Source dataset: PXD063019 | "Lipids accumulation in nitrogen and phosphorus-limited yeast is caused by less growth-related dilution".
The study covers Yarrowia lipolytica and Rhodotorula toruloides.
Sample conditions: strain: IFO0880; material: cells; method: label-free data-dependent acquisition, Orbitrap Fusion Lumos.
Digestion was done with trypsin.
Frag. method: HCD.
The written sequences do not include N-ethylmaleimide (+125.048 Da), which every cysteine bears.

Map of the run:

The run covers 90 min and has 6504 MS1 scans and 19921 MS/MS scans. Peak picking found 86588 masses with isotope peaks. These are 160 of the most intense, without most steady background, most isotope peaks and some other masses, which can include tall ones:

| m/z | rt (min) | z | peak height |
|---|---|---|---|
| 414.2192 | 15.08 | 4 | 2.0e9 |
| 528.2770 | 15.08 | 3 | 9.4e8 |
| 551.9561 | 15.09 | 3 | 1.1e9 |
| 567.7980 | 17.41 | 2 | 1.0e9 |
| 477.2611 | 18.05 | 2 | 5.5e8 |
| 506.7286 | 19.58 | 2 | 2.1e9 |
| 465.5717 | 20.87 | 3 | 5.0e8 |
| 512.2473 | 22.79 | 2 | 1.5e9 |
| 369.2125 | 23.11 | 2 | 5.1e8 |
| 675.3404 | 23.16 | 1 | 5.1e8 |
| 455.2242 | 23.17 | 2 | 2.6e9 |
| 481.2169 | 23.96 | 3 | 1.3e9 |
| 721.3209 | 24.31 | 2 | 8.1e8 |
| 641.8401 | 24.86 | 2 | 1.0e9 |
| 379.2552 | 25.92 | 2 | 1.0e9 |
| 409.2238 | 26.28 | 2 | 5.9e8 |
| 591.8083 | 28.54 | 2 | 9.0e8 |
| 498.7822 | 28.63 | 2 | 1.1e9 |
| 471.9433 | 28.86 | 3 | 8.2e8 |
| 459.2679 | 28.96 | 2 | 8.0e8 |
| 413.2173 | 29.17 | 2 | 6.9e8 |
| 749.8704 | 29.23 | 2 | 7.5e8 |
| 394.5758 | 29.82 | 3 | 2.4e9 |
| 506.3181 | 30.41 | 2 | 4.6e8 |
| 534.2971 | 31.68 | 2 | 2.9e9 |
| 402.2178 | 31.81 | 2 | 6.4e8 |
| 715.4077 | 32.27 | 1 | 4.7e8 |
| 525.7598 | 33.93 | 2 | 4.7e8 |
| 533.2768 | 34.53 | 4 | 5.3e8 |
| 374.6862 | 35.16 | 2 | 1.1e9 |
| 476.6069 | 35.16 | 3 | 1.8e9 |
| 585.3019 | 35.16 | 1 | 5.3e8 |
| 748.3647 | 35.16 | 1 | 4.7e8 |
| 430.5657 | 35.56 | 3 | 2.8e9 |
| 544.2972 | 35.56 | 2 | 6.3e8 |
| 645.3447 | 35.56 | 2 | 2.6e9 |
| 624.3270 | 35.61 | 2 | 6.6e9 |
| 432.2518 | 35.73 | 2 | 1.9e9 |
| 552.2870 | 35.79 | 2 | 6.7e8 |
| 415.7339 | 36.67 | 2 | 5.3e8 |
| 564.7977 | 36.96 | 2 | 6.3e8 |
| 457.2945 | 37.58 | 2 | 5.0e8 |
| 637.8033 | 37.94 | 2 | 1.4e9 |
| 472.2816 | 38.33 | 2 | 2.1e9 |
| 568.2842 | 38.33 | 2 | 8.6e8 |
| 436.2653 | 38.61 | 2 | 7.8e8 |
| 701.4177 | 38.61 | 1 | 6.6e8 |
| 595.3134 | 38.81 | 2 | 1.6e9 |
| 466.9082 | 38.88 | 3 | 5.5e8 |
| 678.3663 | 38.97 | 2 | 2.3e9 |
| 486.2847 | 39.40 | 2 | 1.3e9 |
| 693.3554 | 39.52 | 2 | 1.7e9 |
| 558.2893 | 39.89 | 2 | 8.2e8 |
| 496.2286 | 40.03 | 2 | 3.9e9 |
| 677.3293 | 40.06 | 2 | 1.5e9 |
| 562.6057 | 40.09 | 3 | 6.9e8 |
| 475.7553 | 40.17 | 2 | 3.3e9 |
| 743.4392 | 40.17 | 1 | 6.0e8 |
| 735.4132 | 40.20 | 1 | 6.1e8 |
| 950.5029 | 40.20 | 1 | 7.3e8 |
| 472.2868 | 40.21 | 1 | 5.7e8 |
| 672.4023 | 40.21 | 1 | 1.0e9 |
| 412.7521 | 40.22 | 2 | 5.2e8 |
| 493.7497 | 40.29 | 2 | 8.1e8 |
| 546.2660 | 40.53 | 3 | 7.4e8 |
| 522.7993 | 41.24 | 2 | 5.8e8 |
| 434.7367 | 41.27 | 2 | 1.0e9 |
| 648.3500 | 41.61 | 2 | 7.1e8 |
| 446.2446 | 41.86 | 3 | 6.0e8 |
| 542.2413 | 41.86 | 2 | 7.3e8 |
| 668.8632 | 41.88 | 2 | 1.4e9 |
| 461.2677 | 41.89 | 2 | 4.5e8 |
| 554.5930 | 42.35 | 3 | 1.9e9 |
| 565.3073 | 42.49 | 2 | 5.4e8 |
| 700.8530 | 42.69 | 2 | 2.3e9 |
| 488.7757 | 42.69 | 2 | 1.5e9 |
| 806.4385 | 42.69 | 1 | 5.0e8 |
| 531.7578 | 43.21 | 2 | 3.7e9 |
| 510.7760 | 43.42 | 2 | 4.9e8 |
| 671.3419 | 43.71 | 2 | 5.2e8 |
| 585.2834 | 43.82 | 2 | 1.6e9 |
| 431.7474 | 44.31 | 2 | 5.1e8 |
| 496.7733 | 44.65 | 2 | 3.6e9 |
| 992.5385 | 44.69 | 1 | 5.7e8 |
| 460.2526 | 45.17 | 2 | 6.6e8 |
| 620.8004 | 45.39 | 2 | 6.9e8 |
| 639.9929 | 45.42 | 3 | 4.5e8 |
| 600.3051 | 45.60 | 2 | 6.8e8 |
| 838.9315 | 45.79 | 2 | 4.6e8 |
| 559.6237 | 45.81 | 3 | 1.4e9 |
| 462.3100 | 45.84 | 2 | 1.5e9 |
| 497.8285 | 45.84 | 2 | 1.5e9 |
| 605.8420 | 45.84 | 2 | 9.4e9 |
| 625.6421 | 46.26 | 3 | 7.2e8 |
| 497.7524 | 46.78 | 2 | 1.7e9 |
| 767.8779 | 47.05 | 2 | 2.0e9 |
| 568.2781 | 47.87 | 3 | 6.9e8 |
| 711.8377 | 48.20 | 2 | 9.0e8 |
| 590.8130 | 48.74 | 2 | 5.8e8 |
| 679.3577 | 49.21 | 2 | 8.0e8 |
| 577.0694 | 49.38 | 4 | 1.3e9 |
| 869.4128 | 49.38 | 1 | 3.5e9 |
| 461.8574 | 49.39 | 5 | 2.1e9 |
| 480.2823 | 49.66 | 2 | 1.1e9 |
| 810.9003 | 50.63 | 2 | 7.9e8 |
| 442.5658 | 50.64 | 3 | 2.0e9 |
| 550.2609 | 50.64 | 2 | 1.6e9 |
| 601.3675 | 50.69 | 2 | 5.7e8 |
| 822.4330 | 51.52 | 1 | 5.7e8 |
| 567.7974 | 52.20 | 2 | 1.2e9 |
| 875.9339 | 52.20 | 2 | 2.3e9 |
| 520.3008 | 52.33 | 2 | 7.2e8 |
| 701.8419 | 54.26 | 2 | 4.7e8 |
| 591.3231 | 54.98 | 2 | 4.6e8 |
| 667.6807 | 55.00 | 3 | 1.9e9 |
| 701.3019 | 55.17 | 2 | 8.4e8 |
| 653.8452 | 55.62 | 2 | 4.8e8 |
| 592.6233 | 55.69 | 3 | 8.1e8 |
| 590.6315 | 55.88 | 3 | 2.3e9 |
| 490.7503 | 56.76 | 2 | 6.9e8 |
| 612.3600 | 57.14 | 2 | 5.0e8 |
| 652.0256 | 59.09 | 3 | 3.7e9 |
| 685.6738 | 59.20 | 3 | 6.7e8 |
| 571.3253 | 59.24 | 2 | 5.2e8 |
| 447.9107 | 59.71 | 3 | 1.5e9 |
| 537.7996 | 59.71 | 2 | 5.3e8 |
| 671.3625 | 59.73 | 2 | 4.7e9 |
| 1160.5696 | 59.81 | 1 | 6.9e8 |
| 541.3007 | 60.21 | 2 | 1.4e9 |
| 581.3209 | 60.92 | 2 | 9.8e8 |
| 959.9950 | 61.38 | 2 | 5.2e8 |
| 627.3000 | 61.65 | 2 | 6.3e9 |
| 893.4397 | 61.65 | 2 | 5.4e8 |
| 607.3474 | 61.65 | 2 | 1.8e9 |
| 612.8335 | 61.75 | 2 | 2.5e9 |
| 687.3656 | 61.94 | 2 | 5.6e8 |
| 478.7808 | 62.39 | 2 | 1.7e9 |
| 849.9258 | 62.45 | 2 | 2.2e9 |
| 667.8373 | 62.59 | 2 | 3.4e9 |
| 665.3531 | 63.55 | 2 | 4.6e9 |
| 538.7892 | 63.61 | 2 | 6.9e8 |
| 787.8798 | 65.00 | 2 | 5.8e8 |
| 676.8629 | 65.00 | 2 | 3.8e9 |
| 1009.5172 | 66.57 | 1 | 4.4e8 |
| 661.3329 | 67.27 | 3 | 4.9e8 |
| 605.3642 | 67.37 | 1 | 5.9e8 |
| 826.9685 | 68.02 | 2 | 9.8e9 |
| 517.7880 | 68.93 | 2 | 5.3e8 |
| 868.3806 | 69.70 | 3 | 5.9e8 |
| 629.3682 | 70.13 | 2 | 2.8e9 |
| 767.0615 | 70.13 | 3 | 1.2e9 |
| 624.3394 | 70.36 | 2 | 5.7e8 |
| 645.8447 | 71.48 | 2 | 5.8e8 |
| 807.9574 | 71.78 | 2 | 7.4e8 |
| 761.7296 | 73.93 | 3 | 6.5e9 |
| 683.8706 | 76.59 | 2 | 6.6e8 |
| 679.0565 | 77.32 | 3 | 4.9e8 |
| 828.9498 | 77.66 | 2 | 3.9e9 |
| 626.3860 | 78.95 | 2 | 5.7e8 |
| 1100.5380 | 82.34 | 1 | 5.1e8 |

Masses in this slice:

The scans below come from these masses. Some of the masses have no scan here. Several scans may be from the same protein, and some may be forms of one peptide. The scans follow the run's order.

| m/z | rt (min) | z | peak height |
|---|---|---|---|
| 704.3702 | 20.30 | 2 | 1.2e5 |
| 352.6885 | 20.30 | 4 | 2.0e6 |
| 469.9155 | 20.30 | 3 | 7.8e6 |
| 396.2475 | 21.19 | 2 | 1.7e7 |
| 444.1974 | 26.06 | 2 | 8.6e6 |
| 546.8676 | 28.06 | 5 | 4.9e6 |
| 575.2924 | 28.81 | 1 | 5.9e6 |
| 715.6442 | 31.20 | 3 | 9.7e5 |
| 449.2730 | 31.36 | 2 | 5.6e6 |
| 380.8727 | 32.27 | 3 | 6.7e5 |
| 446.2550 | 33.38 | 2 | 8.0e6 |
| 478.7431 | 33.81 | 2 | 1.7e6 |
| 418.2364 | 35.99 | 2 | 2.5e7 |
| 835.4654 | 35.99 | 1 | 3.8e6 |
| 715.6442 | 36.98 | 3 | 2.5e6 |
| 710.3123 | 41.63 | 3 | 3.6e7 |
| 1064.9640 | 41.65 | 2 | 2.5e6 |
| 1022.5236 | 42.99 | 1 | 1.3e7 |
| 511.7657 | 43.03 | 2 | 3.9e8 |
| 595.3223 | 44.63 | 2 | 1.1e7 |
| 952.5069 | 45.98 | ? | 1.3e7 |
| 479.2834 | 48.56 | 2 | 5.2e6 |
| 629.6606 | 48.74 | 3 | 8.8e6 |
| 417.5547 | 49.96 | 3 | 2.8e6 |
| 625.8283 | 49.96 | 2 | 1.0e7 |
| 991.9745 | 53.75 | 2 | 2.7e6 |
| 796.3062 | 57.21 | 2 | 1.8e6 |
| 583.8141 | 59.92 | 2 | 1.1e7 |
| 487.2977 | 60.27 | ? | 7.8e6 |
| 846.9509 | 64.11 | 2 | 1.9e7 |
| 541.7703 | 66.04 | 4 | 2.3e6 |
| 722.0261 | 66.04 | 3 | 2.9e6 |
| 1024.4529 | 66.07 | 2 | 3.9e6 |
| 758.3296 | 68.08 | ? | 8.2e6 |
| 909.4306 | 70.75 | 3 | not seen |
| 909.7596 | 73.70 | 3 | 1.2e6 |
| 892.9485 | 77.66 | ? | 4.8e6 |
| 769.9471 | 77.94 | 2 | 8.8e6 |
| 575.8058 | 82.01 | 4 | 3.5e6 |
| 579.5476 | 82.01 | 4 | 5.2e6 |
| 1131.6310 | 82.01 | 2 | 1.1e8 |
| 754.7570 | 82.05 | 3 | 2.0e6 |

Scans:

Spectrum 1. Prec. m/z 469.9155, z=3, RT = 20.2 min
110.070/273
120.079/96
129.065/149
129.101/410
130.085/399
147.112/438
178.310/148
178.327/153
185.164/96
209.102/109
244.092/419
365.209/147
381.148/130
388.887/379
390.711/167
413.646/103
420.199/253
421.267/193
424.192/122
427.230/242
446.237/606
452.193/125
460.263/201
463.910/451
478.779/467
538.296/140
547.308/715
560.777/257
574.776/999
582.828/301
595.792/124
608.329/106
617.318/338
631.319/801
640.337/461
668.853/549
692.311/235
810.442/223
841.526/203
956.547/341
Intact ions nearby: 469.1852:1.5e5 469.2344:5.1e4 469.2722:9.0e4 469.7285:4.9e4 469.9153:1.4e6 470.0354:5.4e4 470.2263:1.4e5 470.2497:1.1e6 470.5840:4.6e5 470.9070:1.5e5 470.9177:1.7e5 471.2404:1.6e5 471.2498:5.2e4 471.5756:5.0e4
First choice: AGDAHDGASRPLIK (0.99)
From: Histone H1 (AAT19DRAFT_16583, A0A2T0A3S0)
What each peak is:
immonium H: 110.070
b2: 129.065
y1-H2O: 129.101
y1-NH3: 130.085
y1: 147.112
int(AH): 209.102
b3: 244.092
y11+++: 388.887
y8++: 421.267
a5: 424.192
y12+++: 427.230
y13+++: 446.237
b5: 452.193
precursor-H2O+++: 463.910
y9++: 478.779
y10-H2O++: 538.296
y10++: 547.308
b12++: 574.776
y11++: 582.828
b13++: 631.319
y12++: 640.337
y13++: 668.853
y8: 841.526
y9: 956.547

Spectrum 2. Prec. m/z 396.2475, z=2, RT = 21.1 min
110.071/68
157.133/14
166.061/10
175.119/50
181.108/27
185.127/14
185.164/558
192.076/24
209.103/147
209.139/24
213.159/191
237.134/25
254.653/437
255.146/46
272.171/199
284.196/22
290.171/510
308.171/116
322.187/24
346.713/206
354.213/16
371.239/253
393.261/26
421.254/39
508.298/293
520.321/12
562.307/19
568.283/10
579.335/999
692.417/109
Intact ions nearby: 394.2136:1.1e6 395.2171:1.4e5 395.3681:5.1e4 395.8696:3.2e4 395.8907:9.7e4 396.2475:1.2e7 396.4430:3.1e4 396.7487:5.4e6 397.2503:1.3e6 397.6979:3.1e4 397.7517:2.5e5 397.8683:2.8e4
First choice: VIAHVPR (0.99)
From: Aldehyde dehydrogenase (Rt10032_c03g1479, A0A511KAU6)
What each peak is:
immonium H: 110.071
int(IA-CO): 157.133
y1: 175.119
int(AH-CO): 181.108
int(IA): 185.127
a2: 185.164
int(AH): 209.103
int(HV-CO): 209.139
b2: 213.159
int(HV): 237.134
y4++: 254.653
y2-NH3: 255.146
y2: 272.171
b3: 284.196
y5++: 290.171
int(AHV): 308.171
int(IAH): 322.187
y6++: 346.713
y3-NH3: 354.213
y3: 371.239
a4: 393.261
b4: 421.254
y4: 508.298
b5: 520.321
y5-NH3: 562.307
y5: 579.335
y6: 692.417

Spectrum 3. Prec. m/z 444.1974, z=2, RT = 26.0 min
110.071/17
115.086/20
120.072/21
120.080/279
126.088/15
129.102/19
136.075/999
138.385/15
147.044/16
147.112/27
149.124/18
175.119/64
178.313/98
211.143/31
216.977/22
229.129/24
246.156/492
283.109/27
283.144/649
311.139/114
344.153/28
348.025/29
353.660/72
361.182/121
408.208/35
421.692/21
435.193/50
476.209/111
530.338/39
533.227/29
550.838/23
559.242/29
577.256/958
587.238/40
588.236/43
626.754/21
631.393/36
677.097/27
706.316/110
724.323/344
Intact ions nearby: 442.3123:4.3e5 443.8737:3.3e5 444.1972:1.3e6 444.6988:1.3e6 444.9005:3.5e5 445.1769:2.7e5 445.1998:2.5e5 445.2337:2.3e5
First choice: YFTDDAR (0.99)
From: SigF-like NTF2-like domain-containing protein (FGENESH: predicted gene_8.244, A0A0K3CHU8)
What each peak is:
immonium F: 120.080
immonium Y: 136.075
y1: 175.119
y2-NH3: 229.129
y2: 246.156
a2: 283.144
b2: 311.139
y3-NH3: 344.153
y6-H2O++: 353.660
y3: 361.182
precursor-H2O++: 435.193
y4: 476.209
y5-H2O: 559.242
y5: 577.256
y6-H2O: 706.316
y6: 724.323

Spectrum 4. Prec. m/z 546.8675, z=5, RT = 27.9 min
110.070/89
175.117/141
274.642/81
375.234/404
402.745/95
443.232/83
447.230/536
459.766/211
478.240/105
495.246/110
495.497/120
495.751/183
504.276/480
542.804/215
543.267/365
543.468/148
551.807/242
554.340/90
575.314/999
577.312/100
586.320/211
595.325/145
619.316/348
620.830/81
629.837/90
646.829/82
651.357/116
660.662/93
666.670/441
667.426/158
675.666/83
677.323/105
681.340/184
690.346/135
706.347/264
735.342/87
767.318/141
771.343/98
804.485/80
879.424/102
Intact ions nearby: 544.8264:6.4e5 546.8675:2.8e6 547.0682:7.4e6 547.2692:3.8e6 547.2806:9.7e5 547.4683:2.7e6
First choice: unassigned

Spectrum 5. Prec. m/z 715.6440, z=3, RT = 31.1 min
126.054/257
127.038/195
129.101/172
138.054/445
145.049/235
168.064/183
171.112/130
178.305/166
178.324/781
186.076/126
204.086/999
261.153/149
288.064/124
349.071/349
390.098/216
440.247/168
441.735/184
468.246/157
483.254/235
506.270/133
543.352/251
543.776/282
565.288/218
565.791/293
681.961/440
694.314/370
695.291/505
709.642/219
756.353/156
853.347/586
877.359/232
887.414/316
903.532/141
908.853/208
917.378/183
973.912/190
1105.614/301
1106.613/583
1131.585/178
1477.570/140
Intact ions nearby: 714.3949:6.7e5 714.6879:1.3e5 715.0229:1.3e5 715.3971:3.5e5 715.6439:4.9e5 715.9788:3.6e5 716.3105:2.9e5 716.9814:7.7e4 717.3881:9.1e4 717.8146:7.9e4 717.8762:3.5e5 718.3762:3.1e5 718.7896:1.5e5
First choice: TPLQGSGDPTEM(+15.99)EHDAAMNK (0.65); alternatively TPLQGSGDPTEMEHDAAM(+15.99)NK (0.25)
From: RHTO0S04e08196g1_1 (RHTO0S_04e08196g, A0A061AQ72)
What each peak is for the leading candidate:
y1-H2O: 129.101
a2: 171.112
y2: 261.153
b4: 440.247
int(PLQGS): 483.254
y19+++: 681.961
precursor-CH4SO+++: 694.314
y12++: 695.291
precursor-H2O+++: 709.642
b8: 756.353
y16++: 853.347
b17++: 877.359
y17-NH3++: 908.853
y17++: 917.378
y18++: 973.912

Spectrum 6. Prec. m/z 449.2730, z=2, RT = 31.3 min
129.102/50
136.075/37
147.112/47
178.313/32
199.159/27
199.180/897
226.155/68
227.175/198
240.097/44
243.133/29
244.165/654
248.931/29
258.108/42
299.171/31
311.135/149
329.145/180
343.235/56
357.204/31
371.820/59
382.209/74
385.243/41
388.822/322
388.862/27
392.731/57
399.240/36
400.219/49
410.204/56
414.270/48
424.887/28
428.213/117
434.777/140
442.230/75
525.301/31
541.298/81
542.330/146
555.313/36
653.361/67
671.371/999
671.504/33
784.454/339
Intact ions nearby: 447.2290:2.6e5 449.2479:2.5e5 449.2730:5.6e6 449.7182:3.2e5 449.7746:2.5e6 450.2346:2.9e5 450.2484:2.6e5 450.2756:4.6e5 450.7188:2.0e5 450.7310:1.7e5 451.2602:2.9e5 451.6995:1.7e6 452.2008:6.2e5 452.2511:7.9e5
First choice: IIEQAVPK (0.99)
From: L-lactate dehydrogenase (cytochrome) (AAT19DRAFT_14950, A0A2T0A995)
What each peak is:
y1-H2O: 129.102
y1: 147.112
a2: 199.180
y2-H2O: 226.155
b2: 227.175
int(EQ-H2O): 240.097
int(IE): 243.133
y2: 244.165
int(EQ): 258.108
int(QAV): 299.171
int(EQA-H2O): 311.135
int(EQA): 329.145
y3: 343.235
y7++: 392.731
y4: 414.270
int(EQAV): 428.213
int(IEQA): 442.230
y5-NH3: 525.301
y5: 542.330
b5: 555.313
y6-H2O: 653.361
y6: 671.371
y7: 784.454

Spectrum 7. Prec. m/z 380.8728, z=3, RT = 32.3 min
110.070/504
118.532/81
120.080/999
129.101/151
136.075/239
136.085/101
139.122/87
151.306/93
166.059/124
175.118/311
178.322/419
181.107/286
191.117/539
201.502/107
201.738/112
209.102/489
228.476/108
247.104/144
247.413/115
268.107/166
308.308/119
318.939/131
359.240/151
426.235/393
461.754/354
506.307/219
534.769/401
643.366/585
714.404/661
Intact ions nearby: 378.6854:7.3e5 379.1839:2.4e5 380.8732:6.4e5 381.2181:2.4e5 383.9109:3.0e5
First choice: AFAHAHFLAR (0.99)
From: Large ribosomal subunit protein mL44 (FGENESH: predicted gene_4.149, A0A0K3CD55)
What each peak is:
immonium H: 110.070
immonium F: 120.080
y1: 175.118
int(AH-CO): 181.107
a2: 191.117
int(AH): 209.102
y3: 359.240
y7++: 426.235
y8++: 461.754
y4: 506.307
y5: 643.366
y6: 714.404

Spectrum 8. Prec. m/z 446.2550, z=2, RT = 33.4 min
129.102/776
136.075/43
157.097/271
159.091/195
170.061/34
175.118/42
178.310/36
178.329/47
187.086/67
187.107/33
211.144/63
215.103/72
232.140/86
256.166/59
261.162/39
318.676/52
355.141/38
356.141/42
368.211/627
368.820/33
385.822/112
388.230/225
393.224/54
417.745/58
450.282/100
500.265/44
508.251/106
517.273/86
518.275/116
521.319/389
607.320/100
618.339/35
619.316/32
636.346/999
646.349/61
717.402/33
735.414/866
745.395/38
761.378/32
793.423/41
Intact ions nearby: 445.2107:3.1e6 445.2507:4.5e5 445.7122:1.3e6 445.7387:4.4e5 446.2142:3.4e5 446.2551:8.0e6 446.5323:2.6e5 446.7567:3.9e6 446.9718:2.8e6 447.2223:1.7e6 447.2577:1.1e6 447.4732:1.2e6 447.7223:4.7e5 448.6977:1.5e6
First choice: GVVDAFRK (0.99)
From: Mitochondrial aspartate-glutamate transporter AGC1 (FGENESH: predicted gene_9.465, A0A0K3CJZ1)
What each peak is:
a2: 129.102
b2: 157.097
int(VD-CO): 187.107
int(VD): 215.103
b3: 256.166
y4++: 261.162
y5++: 318.676
y6++: 368.211
y7++: 417.745
y3: 450.282
y4: 521.319
y5-H2O: 618.339
y5-NH3: 619.316
y5: 636.346
y6-H2O: 717.402
y6: 735.414
b7: 745.395

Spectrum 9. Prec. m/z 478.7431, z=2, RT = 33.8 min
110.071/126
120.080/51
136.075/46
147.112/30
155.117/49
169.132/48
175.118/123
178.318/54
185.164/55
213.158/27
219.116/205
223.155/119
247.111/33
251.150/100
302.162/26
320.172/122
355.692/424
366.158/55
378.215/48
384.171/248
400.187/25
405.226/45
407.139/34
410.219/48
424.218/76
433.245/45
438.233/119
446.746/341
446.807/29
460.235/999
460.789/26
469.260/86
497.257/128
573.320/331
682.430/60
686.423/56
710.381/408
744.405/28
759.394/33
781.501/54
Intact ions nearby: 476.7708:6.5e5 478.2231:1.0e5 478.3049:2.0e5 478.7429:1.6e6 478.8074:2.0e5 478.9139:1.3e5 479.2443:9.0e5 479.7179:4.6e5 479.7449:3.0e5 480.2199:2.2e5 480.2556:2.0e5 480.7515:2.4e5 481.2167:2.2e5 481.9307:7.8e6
First choice: M(+15.99)VHIPMGR (0.99)
From: RHTO0S08e03356g1_1 (RHTO0S_08e03356g, A0A061B1D5)
What each peak is:
immonium H: 110.071
y1: 175.118
a2: 219.116
int(HI-CO): 223.155
b2: 247.111
int(HI): 251.150
b3-CH4SO: 320.172
y6++: 355.692
b3-H2O: 366.158
b3: 384.171
y7++: 405.226
precursor-CH4SO++: 446.746
y4: 460.235
a4: 469.260
b4: 497.257
y5: 573.320
y6: 710.381

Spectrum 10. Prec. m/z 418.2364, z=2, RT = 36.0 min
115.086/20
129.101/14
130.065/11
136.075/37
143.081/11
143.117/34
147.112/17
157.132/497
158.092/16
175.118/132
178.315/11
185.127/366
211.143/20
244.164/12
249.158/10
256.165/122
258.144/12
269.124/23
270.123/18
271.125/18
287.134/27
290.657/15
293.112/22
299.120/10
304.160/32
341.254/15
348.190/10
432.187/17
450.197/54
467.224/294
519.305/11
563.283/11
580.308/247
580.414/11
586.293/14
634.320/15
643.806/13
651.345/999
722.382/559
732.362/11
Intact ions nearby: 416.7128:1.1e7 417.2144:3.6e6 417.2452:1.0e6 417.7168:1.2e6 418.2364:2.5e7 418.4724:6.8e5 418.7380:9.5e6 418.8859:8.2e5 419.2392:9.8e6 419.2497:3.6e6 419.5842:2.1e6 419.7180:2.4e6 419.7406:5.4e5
First choice: LAALYER (0.90)
From: Protein transport protein SEC31 (AAT19DRAFT_12671, A0A2T0AGX2)
What each peak is:
int(AA-CO): 115.086
immonium Y: 136.075
int(AA): 143.081
a2: 157.132
y1-NH3: 158.092
y1: 175.118
b2: 185.127
b3: 256.165
y2-NH3: 287.134
y4++: 290.657
int(YE): 293.112
y2: 304.160
int(ALY): 348.190
y3-NH3: 450.197
y3: 467.224
y4-NH3: 563.283
y4: 580.308
y5-NH3: 634.320
y5: 651.345
y6: 722.382

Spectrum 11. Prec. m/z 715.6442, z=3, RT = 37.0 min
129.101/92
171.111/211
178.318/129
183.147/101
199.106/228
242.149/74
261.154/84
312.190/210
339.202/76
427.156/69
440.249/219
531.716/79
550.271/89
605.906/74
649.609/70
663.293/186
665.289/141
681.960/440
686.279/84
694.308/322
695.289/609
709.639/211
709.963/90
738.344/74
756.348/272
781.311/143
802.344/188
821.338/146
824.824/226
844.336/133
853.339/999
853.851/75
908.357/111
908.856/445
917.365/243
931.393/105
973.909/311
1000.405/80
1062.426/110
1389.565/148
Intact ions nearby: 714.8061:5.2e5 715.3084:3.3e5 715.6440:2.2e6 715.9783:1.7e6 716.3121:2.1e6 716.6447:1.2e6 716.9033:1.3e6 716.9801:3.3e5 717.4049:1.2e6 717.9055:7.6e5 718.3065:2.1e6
First choice: TPLQGSGDPTEMEHDAAM(+15.99)NK (0.99)
From: RHTO0S04e08196g1_1 (RHTO0S_04e08196g, A0A061AQ72)
What each peak is:
y1-H2O: 129.101
a2: 171.111
b2: 199.106
int(LQ): 242.149
y2: 261.154
b3: 312.190
int(PLQ): 339.202
b4: 440.249
y9++: 531.716
y18+++: 649.609
y12-CH4SO++: 663.293
y6: 665.289
y19+++: 681.960
y12-H2O++: 686.279
precursor-CH4SO+++: 694.308
y12++: 695.289
precursor-H2O+++: 709.639
precursor-NH3+++: 709.963
b8-H2O: 738.344
b8: 756.348
y14++: 781.311
y7: 802.344
y16-CH4SO++: 821.338
y15++: 824.824
y16-H2O++: 844.336
y16++: 853.339
y17-H2O++: 908.357
y17-NH3++: 908.856
y17++: 917.365
y8: 931.393
y18++: 973.909
y9: 1062.426
y12: 1389.565

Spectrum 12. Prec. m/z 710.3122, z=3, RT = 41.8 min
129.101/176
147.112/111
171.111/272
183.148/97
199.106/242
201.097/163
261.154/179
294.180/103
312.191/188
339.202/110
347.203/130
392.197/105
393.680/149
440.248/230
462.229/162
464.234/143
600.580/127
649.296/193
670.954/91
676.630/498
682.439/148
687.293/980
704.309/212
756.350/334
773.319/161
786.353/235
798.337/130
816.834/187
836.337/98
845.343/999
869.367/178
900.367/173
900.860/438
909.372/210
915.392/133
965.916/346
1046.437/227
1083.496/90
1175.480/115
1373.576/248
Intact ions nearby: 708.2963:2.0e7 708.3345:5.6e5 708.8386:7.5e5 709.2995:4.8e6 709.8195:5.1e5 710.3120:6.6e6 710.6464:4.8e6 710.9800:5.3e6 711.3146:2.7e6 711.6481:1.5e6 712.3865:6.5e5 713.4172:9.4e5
Relative to scan 11, this peptide measures about 16.00 Da lighter. Shared peaks include that scan's b2, b3, b4, b8 and y2. Shifted by that mass: that scan's y6 to 649.296, y7 to 786.353, y8 to 915.392, y9 to 1046.437, y12 to 1373.576.
First choice: TPLQGSGDPTEMEHDAAMNK (0.99)
From: RHTO0S04e08196g1_1 (RHTO0S_04e08196g, A0A061AQ72)
What each peak is:
y1-H2O: 129.101
y1: 147.112
a2: 171.111
b2: 199.106
y2: 261.154
b3-H2O: 294.180
b3: 312.191
int(PLQ): 339.202
y3: 392.197
y7++: 393.680
b4: 440.248
y6: 649.296
y19+++: 676.630
y12++: 687.293
precursor-H2O+++: 704.309
b8: 756.350
y14++: 773.319
y7: 786.353
b15++: 798.337
y15++: 816.834
y16-H2O++: 836.337
y16++: 845.343
b17++: 869.367
y17-H2O++: 900.367
y17-NH3++: 900.860
y17++: 909.372
y8: 915.392
y18++: 965.916
y9: 1046.437
b11: 1083.496
y10: 1175.480
y12: 1373.576

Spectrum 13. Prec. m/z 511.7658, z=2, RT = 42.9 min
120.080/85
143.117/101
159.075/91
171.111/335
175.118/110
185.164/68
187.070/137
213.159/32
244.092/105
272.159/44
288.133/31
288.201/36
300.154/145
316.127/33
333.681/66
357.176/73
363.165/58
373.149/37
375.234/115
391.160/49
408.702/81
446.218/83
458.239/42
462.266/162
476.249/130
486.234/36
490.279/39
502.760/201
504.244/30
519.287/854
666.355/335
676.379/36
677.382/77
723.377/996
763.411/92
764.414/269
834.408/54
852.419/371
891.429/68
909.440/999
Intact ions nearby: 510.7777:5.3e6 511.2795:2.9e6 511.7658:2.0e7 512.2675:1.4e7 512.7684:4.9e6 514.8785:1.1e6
First choice: LGEGFGSSIR (0.99)
From: Large ribosomal subunit protein mL44 (FGENESH: predicted gene_4.149, A0A0K3CD55)
What each peak is:
immonium F: 120.080
a2: 143.117
int(GE-CO): 159.075
b2: 171.111
y1: 175.118
int(GE): 187.070
int(GEG): 244.092
a3: 272.159
y2: 288.201
b3: 300.154
y6++: 333.681
b4: 357.176
y3: 375.234
int(GEGF): 391.160
y9-H2O++: 446.218
y4: 462.266
a5: 476.249
b5-H2O: 486.234
precursor-H2O++: 502.760
b5: 504.244
y5: 519.287
y6: 666.355
y7: 723.377
y8-H2O: 834.408
y8: 852.419
y9-H2O: 891.429
y9: 909.440

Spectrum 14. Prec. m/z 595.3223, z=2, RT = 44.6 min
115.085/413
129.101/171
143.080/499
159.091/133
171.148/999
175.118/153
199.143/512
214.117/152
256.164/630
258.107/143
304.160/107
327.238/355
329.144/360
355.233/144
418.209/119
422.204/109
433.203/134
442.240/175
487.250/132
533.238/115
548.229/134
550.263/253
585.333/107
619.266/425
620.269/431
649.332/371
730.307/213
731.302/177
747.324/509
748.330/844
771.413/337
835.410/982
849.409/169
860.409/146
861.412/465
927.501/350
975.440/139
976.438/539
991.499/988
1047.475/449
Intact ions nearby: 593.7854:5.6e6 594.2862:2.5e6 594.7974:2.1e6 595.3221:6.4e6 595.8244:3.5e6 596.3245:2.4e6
First choice: VVGVWVQQM(+15.99)K (0.99)
From: Protein transport protein SEC31 (AAT19DRAFT_12671, A0A2T0AGX2)
What each peak is:
y1-H2O: 129.101
immonium W: 159.091
a2: 171.148
b2: 199.143
b3: 256.164
a4: 327.238
b4: 355.233
y6++: 418.209
y3: 422.204
y4-NH3: 533.238
y4: 550.263
y5-CH4SO: 585.333
y5: 649.332
y6-CH4SO: 771.413
y6: 835.410
y8-CH4SO: 927.501
y8: 991.499

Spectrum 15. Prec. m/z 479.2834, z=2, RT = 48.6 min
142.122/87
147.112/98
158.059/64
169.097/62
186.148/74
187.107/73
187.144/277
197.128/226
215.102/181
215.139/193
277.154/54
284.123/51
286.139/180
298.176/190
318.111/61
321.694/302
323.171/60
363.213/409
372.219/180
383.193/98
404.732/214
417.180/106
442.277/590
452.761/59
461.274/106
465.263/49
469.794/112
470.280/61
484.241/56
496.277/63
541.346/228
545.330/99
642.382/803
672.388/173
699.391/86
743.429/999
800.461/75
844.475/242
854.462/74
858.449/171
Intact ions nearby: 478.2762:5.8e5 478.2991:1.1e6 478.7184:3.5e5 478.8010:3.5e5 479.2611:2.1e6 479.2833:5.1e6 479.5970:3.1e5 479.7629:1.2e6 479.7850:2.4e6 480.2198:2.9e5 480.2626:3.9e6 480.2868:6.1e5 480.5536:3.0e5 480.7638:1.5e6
First choice: LTTPADVIK (0.99)
From: Mitochondrial aspartate-glutamate transporter AGC1 (FGENESH: predicted gene_9.465, A0A0K3CJZ1)
What each peak is:
y1: 147.112
int(PA): 169.097
int(DV-CO): 187.107
a2: 187.144
b2-H2O: 197.128
int(DV): 215.102
b2: 215.139
int(PAD): 284.123
int(ADV): 286.139
b3-H2O: 298.176
y6++: 321.694
y7-H2O++: 363.213
y7++: 372.219
int(PADV): 383.193
precursor-H2O++: 470.280
int(PADVI): 496.277
y5: 545.330
y6: 642.382
y7: 743.429
y8: 844.475

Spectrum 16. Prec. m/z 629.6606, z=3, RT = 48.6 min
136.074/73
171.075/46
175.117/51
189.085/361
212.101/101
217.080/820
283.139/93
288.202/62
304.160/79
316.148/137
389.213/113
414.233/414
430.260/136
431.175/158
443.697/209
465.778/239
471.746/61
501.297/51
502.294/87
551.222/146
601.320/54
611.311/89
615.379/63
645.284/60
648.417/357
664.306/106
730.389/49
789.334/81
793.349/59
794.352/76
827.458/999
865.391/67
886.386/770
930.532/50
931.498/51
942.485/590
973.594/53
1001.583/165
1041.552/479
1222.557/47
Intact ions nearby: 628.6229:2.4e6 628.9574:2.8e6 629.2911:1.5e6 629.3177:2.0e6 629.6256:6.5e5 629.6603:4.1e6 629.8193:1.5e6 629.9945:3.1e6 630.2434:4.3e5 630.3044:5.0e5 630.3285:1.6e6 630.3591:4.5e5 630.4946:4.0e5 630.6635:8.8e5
First choice: ARLPPLPNAAPGSPEDER (0.90)
From: Protein transport protein SEC31 (AAT19DRAFT_12671, A0A2T0AGX2)
What each peak is:
y1: 175.117
int(PNA): 283.139
y2: 304.160
b8++: 430.260
y8++: 443.697
b9++: 465.778
b10++: 501.297
y5: 645.284
b6: 648.417
y7: 789.334
y8: 886.386
a10: 973.594
b10: 1001.583
Probable second peptide in the scan: SEVDPDIINAGK/2 at m/z 629.32, with b2 217.080, b3 316.148, y4 389.213, b4 431.175, y5 502.294, y6 615.379, y8 827.458, y9 942.485, y10 1041.552

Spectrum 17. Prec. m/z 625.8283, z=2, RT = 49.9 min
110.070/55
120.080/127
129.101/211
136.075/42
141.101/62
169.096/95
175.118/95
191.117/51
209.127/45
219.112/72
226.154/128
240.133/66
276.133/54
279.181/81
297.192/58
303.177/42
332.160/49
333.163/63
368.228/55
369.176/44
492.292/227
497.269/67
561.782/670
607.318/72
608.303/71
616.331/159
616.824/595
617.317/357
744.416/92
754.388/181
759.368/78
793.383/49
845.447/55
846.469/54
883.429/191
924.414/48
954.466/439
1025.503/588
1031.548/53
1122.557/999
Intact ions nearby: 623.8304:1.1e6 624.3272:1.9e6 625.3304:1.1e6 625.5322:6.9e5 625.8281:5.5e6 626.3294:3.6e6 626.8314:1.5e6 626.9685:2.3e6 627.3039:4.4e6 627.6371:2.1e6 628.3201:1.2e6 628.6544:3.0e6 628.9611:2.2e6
First choice: KPAAEFDVAFR (0.99)
From: Mitochondrial aspartate-glutamate transporter AGC1 (FGENESH: predicted gene_9.465, A0A0K3CJZ1)
What each peak is:
immonium F: 120.080
int(PA-CO): 141.101
int(PA): 169.096
y1: 175.118
int(AF-CO): 191.117
b2-NH3: 209.127
int(AF): 219.112
b2: 226.154
b5-H2O++: 240.133
b3-H2O: 279.181
b3: 297.192
b4: 368.228
int(PAAE): 369.176
y4: 492.292
b5: 497.269
y10++: 561.782
y5: 607.318
precursor-H2O++: 616.824
precursor-NH3++: 617.317
y6: 754.388
b7: 759.368
y7: 883.429
y8: 954.466
y9: 1025.503
y10: 1122.557

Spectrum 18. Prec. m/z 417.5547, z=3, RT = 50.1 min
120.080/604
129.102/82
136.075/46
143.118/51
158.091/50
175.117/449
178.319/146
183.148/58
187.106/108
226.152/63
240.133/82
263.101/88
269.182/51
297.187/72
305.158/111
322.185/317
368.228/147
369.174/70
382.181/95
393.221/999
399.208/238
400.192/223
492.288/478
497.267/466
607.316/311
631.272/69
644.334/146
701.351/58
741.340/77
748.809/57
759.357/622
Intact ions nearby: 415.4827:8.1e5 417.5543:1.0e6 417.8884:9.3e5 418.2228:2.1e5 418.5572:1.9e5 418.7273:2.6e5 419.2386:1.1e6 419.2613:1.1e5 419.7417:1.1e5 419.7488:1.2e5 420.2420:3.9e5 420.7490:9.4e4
The same neutral mass as scan 17, in a different charge state and at about the same time. Shared peaks include scan 17's b2, b3, b4, b5, b7, y1, y4 and y5.
First choice: KPAAEFDVAFR (0.99)
From: Mitochondrial aspartate-glutamate transporter AGC1 (FGENESH: predicted gene_9.465, A0A0K3CJZ1)
What each peak is:
immonium F: 120.080
y1-NH3: 158.091
y1: 175.117
b2: 226.152
b5-H2O++: 240.133
int(FD): 263.101
b3: 297.187
y2-NH3: 305.158
y2: 322.185
b4: 368.228
int(PAAE): 369.174
y3: 393.221
y4: 492.288
b5: 497.267
y5: 607.316
b6: 644.334
b7: 759.357

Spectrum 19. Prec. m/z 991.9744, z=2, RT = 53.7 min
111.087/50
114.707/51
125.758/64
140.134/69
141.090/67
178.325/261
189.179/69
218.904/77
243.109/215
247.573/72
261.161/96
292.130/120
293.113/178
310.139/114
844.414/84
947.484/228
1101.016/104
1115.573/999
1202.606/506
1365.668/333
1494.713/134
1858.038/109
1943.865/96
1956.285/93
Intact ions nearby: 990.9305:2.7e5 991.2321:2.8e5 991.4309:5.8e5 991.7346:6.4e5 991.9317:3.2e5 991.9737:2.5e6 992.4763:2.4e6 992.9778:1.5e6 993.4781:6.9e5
First choice: FINNEYSPASGGETIEVR (0.90)
From: Aldehyde dehydrogenase (Rt10032_c03g1479, A0A511KAU6)
What each peak is:
b2: 261.161
int(EY): 293.113
y9: 947.484
y11: 1115.573
y12: 1202.606
y13: 1365.668
y14: 1494.713

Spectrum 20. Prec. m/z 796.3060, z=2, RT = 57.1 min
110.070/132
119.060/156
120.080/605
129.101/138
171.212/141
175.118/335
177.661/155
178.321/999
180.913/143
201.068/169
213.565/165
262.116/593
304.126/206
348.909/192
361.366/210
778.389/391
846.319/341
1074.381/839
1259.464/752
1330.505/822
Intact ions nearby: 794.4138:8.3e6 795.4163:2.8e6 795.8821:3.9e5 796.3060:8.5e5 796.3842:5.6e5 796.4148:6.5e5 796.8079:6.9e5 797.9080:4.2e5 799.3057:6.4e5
First choice: FNAGQCCCAGSR (0.90)
From: Aldehyde dehydrogenase (Rt10032_c03g1479, A0A511KAU6)
What each peak is:
immonium F: 120.080
y1: 175.118
b2: 262.116
y6: 846.319
y7: 1074.381
y9: 1259.464
y10: 1330.505

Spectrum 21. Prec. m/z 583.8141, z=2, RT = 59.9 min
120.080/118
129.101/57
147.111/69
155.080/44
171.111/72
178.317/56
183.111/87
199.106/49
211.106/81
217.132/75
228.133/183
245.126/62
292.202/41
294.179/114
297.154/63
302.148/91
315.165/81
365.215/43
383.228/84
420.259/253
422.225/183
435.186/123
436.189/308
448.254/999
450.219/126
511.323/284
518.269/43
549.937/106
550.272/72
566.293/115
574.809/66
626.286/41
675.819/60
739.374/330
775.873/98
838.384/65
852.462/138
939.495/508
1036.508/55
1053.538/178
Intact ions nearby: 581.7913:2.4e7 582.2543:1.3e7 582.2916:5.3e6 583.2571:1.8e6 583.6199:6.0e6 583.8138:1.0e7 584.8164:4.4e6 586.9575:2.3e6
First choice: LNSLCPGPLK (0.99)
From: RHTO0S08e03356g1_1 (RHTO0S_08e03356g, A0A061B1D5)
What each peak is:
y1-H2O: 129.101
y1: 147.111
b2-NH3: 211.106
b2: 228.133
b3-H2O: 297.154
b3: 315.165
int(PGPL): 365.215
y5: 511.323
y9-H2O++: 518.269
precursor-H2O++: 574.809
y6: 739.374
y7: 852.462
y8: 939.495
y9-NH3: 1036.508
y9: 1053.538

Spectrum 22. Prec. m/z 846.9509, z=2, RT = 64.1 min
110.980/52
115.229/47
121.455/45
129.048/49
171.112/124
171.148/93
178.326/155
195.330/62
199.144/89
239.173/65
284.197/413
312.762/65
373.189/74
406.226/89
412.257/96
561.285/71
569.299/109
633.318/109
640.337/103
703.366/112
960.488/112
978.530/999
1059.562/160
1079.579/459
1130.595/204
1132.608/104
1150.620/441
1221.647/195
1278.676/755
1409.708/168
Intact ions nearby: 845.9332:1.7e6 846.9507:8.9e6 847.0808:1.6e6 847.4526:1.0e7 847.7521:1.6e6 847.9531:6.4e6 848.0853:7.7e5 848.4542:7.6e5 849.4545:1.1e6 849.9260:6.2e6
First choice: VALMGAATPQLAYTASK (0.99)
From: RHTO0S08e03356g1_1 (RHTO0S_08e03356g, A0A061B1D5)
What each peak is:
b2: 171.112
b3: 284.197
y4: 406.226
y5: 569.299
y6: 640.337
y9: 978.530
y10: 1079.579
y11-H2O: 1132.608
y11: 1150.620
y12: 1221.647
y13: 1278.676
y14: 1409.708

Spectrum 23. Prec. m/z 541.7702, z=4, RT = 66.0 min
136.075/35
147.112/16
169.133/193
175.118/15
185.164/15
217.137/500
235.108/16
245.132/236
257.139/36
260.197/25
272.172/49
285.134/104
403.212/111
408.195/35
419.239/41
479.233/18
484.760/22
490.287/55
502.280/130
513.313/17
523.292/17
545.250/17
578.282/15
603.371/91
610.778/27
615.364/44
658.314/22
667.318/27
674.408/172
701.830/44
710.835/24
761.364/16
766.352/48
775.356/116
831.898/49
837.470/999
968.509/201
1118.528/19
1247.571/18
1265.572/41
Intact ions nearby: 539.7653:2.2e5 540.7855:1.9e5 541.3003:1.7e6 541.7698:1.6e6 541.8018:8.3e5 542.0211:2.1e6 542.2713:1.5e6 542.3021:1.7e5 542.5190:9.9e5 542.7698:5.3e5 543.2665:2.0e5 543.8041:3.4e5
First choice: HFPYPEPHQSLSELVMPR (0.99)
From: Mitochondrial aspartate-glutamate transporter AGC1 (FGENESH: predicted gene_9.465, A0A0K3CJZ1)
What each peak is:
immonium Y: 136.075
y1: 175.118
a2: 257.139
y2: 272.172
b2: 285.134
y3: 403.212
y4: 502.280
b4: 545.250
b10++: 610.778
y5: 615.364
b11-H2O++: 658.314
b11++: 667.318
b12-H2O++: 701.830
b12++: 710.835
b13-H2O++: 766.352
b13++: 775.356
b14++: 831.898
Probable second peptide in the scan: IMYALTEIK/2 at m/z 541.30, with y1 147.112, b2 245.132, y2 260.197, b3 408.195, b4 479.233, y4 490.287, y5 603.371, y6 674.408, y7 837.470, y8 968.509

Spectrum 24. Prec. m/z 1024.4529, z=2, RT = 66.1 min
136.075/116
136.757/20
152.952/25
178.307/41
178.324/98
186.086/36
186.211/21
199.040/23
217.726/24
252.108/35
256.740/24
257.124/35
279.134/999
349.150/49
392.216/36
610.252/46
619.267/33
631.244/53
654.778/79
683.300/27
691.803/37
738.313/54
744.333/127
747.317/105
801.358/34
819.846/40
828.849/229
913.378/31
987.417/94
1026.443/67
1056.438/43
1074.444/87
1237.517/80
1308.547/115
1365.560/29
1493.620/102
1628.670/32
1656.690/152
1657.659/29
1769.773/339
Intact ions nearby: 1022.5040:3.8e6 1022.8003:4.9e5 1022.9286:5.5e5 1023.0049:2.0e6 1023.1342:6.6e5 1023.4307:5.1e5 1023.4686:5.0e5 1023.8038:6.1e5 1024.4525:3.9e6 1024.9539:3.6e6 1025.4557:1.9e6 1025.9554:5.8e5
First choice: NHDTYIGGESYAGQYIPY (0.99)
From: Pheromone-processing carboxypeptidase KEX1 (Rt10032_c19g6174, A0A511KP58)
What each peak is:
immonium Y: 136.075
int(GQ): 186.086
b2: 252.108
int(AGQ): 257.124
y2: 279.134
int(GQY): 349.150
y3: 392.216
b11-H2O++: 610.252
b11++: 619.267
b5: 631.244
b12++: 654.778
b13++: 683.300
b14-H2O++: 738.313
b6: 744.333
b14++: 747.317
b7: 801.358
b15-H2O++: 819.846
b15++: 828.849
b9: 987.417
b10-H2O: 1056.438
b10: 1074.444
b11: 1237.517
b12: 1308.547
b13: 1365.560
b14: 1493.620
b15: 1656.690
b16: 1769.773

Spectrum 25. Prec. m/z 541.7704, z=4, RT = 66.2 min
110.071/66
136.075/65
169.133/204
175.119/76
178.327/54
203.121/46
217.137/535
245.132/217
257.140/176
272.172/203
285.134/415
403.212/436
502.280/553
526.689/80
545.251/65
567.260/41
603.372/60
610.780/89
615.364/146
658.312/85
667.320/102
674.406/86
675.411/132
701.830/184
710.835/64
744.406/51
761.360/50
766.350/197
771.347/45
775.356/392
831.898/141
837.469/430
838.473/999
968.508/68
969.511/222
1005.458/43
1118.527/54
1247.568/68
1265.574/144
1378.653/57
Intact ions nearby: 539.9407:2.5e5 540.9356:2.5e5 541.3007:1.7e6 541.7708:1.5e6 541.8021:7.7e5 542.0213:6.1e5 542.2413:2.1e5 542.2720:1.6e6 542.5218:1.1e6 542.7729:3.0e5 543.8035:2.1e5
The same precursor as scan 23 and at about the same time. Shared peaks include that scan's b12++, b13++, b14++, y1, y2, y3, y4 and y5.
First choice: HFPYPEPHQSLSELVMPR (0.99)
From: Mitochondrial aspartate-glutamate transporter AGC1 (FGENESH: predicted gene_9.465, A0A0K3CJZ1)
What each peak is:
immonium H: 110.071
immonium Y: 136.075
y1: 175.119
a2: 257.140
y2: 272.172
b2: 285.134
y3: 403.212
y4: 502.280
b4: 545.251
b9++: 567.260
b10++: 610.780
y5: 615.364
b11-H2O++: 658.312
b11++: 667.320
b12-H2O++: 701.830
b12++: 710.835
y6: 744.406
b13-H2O++: 766.350
b6: 771.347
b13++: 775.356
b14++: 831.898
b8: 1005.458

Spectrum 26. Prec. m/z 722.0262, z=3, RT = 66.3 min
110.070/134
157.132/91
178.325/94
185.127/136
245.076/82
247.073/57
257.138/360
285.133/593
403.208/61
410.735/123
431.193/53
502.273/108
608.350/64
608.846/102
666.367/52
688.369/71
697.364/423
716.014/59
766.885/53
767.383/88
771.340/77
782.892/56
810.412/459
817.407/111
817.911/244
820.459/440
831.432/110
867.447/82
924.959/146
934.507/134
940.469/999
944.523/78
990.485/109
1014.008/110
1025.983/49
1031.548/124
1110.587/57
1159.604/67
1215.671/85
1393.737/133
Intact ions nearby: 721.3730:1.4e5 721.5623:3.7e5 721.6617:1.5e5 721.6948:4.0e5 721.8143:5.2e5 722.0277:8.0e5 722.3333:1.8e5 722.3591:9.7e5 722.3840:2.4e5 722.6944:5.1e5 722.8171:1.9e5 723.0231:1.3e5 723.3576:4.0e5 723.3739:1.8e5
Same neutral mass as scan 25, at another charge and at about the same time. Recurring here: scan 25's b2, b6, y3 and y4.
First choice: HFPYPEPHQSLSELVMPR (0.99)
From: Mitochondrial aspartate-glutamate transporter AGC1 (FGENESH: predicted gene_9.465, A0A0K3CJZ1)
What each peak is:
immonium H: 110.070
a2: 257.138
b2: 285.133
y3: 403.208
y4: 502.273
y12-H2O++: 688.369
y12++: 697.364
precursor-H2O+++: 716.014
b6: 771.340
y14++: 810.412
y7: 831.432
y16++: 940.469
y8: 944.523
y17++: 1014.008
y9: 1031.548
y10: 1159.604
y12: 1393.737

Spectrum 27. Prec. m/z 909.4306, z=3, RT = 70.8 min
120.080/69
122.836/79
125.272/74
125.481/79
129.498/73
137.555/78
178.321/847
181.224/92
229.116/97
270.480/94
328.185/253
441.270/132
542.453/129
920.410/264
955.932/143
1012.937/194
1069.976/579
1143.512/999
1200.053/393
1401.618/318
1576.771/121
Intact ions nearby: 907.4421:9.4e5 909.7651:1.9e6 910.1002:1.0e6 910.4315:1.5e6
First choice: LDVIFNNAGIMHPQDDNALNTEER (0.90)
From: RHTO0S08e03356g1_1 (RHTO0S_08e03356g, A0A061B1D5)
What each peak is:
immonium F: 120.080
b2: 229.116
b3: 328.185
b4: 441.270
y16++: 920.410
y17++: 955.932
y19++: 1069.976
y20++: 1143.512
y21++: 1200.053
y12: 1401.618

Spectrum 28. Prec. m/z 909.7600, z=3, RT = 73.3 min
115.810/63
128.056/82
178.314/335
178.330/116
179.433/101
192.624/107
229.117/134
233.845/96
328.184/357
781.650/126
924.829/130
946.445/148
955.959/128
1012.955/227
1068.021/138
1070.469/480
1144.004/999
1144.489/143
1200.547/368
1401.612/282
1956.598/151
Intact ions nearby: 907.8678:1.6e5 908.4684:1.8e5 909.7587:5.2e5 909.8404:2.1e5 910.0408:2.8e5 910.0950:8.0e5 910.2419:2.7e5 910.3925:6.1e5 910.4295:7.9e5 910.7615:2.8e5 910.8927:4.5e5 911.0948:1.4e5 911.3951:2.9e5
Against scan 27, this peptide measures about 0.99 Da heavier. The peaks in common include scan 27's b2, b3 and y12. Shifted by that mass, divided by the ion's charge: that scan's y19++ to 1070.469, y20++ to 1144.004, y21++ to 1200.547.
First choice: LDVIFN(+0.98)NAGIMHPQDDNALNTEER (0.85)
From: RHTO0S08e03356g1_1 (RHTO0S_08e03356g, A0A061B1D5)
What each peak is:
b2: 229.117
b3: 328.184
y8: 946.445
y18++: 1012.955
y19++: 1070.469
y20++: 1144.004
y21++: 1200.547
y12: 1401.612

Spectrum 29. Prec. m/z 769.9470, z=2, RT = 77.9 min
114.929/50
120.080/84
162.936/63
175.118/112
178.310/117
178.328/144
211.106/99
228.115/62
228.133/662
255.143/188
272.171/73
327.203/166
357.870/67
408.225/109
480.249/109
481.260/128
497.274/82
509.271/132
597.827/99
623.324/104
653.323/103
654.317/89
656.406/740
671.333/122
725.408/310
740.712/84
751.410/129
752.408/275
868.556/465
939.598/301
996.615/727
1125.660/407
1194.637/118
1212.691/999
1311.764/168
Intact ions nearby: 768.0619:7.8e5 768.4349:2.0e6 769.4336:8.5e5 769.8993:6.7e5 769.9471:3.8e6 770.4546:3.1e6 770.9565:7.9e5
First choice: LNVSEGAVLPISALR (0.99)
From: ADP-ribosylation factor-related protein 1 (Rt10032_c06g2789, A0A511KEL7)
What each peak is:
y1: 175.118
b2-NH3: 211.106
b2: 228.133
b3: 327.203
b7-H2O: 653.323
y6: 656.406
b7: 671.333
y8: 868.556
y9: 939.598
y10: 996.615
y11: 1125.660
y12: 1212.691
y13: 1311.764

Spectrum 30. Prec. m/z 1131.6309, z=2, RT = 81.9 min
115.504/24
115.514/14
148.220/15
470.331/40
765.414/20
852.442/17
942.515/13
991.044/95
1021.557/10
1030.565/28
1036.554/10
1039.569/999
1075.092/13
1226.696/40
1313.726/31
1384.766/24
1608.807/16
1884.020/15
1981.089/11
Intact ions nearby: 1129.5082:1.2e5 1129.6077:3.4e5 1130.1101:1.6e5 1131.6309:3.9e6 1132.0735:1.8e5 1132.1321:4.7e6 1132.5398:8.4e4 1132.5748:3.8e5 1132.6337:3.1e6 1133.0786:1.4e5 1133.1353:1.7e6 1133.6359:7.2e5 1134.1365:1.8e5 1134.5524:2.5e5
First choice: LAPPPSTTLASPSAATDLTPLLK (0.90)
From: Large ribosomal subunit protein mL44 (FGENESH: predicted gene_4.149, A0A0K3CD55)
What each peak is:
y4: 470.331
b8: 765.414
y19++: 942.515
y20++: 991.044
y21-H2O++: 1030.565
b11: 1036.554
y21++: 1039.569
y22++: 1075.092
y12: 1226.696
y13: 1313.726
y14: 1384.766
y19: 1884.020
y20: 1981.089

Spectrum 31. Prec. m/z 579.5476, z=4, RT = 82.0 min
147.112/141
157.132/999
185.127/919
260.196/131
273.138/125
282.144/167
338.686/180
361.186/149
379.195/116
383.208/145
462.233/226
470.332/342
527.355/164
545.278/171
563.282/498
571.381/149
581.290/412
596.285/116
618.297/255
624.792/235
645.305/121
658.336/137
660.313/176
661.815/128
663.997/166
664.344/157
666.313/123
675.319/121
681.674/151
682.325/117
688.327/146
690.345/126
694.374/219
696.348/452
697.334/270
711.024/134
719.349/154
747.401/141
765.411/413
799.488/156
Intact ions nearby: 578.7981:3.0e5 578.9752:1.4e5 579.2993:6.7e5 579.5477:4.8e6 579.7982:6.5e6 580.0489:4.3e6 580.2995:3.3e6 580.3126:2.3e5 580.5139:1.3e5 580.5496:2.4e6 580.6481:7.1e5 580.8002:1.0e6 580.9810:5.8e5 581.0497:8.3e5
First choice: LAPPPSTTLASPSAATDLTPLLK with an iron(III) ion in place of three protons (+52.911 Da) (unlocalised) (0.40)
From: Large ribosomal subunit protein mL44 (FGENESH: predicted gene_4.149, A0A0K3CD55), if the peptide is right
What each peak is:
y1: 147.112
a2: 157.132
b2: 185.127
y2: 260.196
int(PPS): 282.144
int(PPPS): 379.195
y4: 470.332
y5: 571.381
int(PPPSTT): 581.290
y13-NH3++: 675.319
y14++: 719.349
b8-H2O: 747.401
b8: 765.411

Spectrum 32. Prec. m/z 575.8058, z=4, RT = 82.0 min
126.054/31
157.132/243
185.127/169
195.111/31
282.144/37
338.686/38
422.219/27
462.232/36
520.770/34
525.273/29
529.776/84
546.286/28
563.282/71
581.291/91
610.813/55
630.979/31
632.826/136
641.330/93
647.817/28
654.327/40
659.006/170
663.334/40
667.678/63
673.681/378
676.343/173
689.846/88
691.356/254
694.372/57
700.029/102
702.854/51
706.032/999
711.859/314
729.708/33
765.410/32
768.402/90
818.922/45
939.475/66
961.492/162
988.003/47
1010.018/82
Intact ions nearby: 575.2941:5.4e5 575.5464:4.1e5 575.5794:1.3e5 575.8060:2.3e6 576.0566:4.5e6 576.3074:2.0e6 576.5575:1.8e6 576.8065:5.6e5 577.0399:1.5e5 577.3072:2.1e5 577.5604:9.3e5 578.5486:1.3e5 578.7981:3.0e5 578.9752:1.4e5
First choice: LAPPPSTTLASPSAATDLTPLLK and a calcium ion in place of two protons (+37.947 Da), position not fixed by the fragments (0.40)
From: Large ribosomal subunit protein mL44 (FGENESH: predicted gene_4.149, A0A0K3CD55), if the peptide is right
What each peak is:
a2: 157.132
b2: 185.127
int(PPS): 282.144
y21++++: 529.776
int(PPPSTT): 581.291
y12++: 632.826
y13++: 676.343
y14-H2O++: 702.854
y14++: 711.859
b8: 765.410
y15++: 768.402
y16++: 818.922
y19++: 961.492
y20++: 1010.018

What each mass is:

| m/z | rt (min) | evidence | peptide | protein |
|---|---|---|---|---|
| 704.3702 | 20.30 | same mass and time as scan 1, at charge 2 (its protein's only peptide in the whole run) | AGDAHDGASRPLIK | Histone H1 (A0A2T0A3S0) (rests on one peptide) |
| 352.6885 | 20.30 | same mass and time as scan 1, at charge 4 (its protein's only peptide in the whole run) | AGDAHDGASRPLIK | Histone H1 (A0A2T0A3S0) (rests on one peptide) |
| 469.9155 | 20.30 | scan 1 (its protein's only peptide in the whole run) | AGDAHDGASRPLIK | Histone H1 (A0A2T0A3S0) (rests on one peptide) |
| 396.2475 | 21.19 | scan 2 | VIAHVPR | Aldehyde dehydrogenase (A0A511KAU6) |
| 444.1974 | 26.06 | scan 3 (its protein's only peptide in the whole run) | YFTDDAR | SigF-like NTF2-like domain-containing protein (A0A0K3CHU8) (rests on one peptide) |
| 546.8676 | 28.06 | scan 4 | not assigned | - |
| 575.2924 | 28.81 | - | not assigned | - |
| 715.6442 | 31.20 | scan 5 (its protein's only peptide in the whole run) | TPLQGSGDPTEM(+15.99)EHDAAMNK (site uncertain) | RHTO0S04e08196g1_1 (A0A061AQ72) (rests on one peptide) |
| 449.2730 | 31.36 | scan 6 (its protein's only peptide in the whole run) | IIEQAVPK | L-lactate dehydrogenase (cytochrome) (A0A2T0A995) (rests on one peptide) |
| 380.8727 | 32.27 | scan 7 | AFAHAHFLAR | Large ribosomal subunit protein mL44 (A0A0K3CD55) |
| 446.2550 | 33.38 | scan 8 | GVVDAFRK | Mitochondrial aspartate-glutamate transporter AGC1 (A0A0K3CJZ1) |
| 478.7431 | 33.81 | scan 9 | M(+15.99)VHIPMGR | RHTO0S08e03356g1_1 (A0A061B1D5) |
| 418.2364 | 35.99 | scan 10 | LAALYER | Protein transport protein SEC31 (A0A2T0AGX2) |
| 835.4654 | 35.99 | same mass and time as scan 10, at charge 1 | LAALYER | Protein transport protein SEC31 (A0A2T0AGX2) |
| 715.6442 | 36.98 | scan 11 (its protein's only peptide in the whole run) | TPLQGSGDPTEMEHDAAM(+15.99)NK | RHTO0S04e08196g1_1 (A0A061AQ72) (rests on one peptide) |
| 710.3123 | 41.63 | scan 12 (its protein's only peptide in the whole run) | TPLQGSGDPTEMEHDAAMNK | RHTO0S04e08196g1_1 (A0A061AQ72) (rests on one peptide) |
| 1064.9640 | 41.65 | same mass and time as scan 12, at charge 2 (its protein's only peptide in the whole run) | TPLQGSGDPTEMEHDAAMNK | RHTO0S04e08196g1_1 (A0A061AQ72) (rests on one peptide) |
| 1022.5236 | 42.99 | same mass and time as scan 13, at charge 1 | LGEGFGSSIR | Large ribosomal subunit protein mL44 (A0A0K3CD55) |
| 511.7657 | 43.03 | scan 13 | LGEGFGSSIR | Large ribosomal subunit protein mL44 (A0A0K3CD55) |
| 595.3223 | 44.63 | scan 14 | VVGVWVQQM(+15.99)K | Protein transport protein SEC31 (A0A2T0AGX2) |
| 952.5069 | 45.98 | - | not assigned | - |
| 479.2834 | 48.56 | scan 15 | LTTPADVIK | Mitochondrial aspartate-glutamate transporter AGC1 (A0A0K3CJZ1) |
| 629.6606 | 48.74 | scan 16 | ARLPPLPNAAPGSPEDER | Protein transport protein SEC31 (A0A2T0AGX2) |
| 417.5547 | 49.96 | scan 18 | KPAAEFDVAFR | Mitochondrial aspartate-glutamate transporter AGC1 (A0A0K3CJZ1) |
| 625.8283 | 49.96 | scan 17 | KPAAEFDVAFR | Mitochondrial aspartate-glutamate transporter AGC1 (A0A0K3CJZ1) |
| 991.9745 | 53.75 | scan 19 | FINNEYSPASGGETIEVR | Aldehyde dehydrogenase (A0A511KAU6) |
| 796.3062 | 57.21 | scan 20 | FNAGQCCCAGSR | Aldehyde dehydrogenase (A0A511KAU6) |
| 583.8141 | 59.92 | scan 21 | LNSLCPGPLK | RHTO0S08e03356g1_1 (A0A061B1D5) |
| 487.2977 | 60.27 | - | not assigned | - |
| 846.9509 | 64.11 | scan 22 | VALMGAATPQLAYTASK | RHTO0S08e03356g1_1 (A0A061B1D5) |
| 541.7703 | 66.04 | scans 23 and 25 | HFPYPEPHQSLSELVMPR | Mitochondrial aspartate-glutamate transporter AGC1 (A0A0K3CJZ1) |
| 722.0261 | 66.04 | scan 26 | HFPYPEPHQSLSELVMPR | Mitochondrial aspartate-glutamate transporter AGC1 (A0A0K3CJZ1) |
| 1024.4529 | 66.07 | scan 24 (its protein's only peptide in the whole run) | NHDTYIGGESYAGQYIPY | Pheromone-processing carboxypeptidase KEX1 (A0A511KP58) (rests on one peptide) |
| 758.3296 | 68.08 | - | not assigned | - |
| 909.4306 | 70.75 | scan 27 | LDVIFNNAGIMHPQDDNALNTEER | RHTO0S08e03356g1_1 (A0A061B1D5) |
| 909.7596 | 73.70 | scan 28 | LDVIFN(+0.98)NAGIMHPQDDNALNTEER | RHTO0S08e03356g1_1 (A0A061B1D5) |
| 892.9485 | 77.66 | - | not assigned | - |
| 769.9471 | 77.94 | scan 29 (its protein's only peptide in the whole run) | LNVSEGAVLPISALR | ADP-ribosylation factor-related protein 1 (A0A511KEL7) (rests on one peptide) |
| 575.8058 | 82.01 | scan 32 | LAPPPSTTLASPSAATDLTPLLK plus a calcium ion in place of two protons (+37.947 Da), site not determined (only a guess) | Large ribosomal subunit protein mL44 (A0A0K3CD55), if the peptide is right |
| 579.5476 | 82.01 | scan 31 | LAPPPSTTLASPSAATDLTPLLK, carrying an iron(III) ion in place of three protons (+52.911 Da) at an undetermined site (only a guess) | Large ribosomal subunit protein mL44 (A0A0K3CD55), if the peptide is right |
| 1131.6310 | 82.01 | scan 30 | LAPPPSTTLASPSAATDLTPLLK | Large ribosomal subunit protein mL44 (A0A0K3CD55) |
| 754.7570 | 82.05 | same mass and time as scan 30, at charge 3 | LAPPPSTTLASPSAATDLTPLLK | Large ribosomal subunit protein mL44 (A0A0K3CD55) |

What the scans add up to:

- Scans 2, 19 and 20: 3 peptides of Aldehyde dehydrogenase (Rt10032_c03g1479, A0A511KAU6). These scans cover residues 27-44, 51-57 and 298-309 of its 503 residues.
- Scans 7, 13 and 30: 3 peptides of Large ribosomal subunit protein mL44 (FGENESH: predicted gene_4.149, A0A0K3CD55). These scans cover residues 371-403 and 451-460 of its 510 residues. Scans 31 and 32 may belong here too.
- Scans 8, 15, 17, 18, 23, 25 and 26: 4 peptides of Mitochondrial aspartate-glutamate transporter AGC1 (FGENESH: predicted gene_9.465, A0A0K3CJZ1). These scans cover residues 120-130, 577-585, 601-608 and 646-663 of its 693 residues.
- Scans 9, 21, 22, 27 and 28: 4 peptides of RHTO0S08e03356g1_1 (RHTO0S_08e03356g, A0A061B1D5). These scans cover residues 90-113, 153-169, 190-199 and 217-224 of its 280 residues.
- Scans 10, 14 and 16: 3 peptides of Protein transport protein SEC31 (AAT19DRAFT_12671, A0A2T0AGX2). These scans cover residues 548-565, 851-860 and 926-932 of its 1681 residues.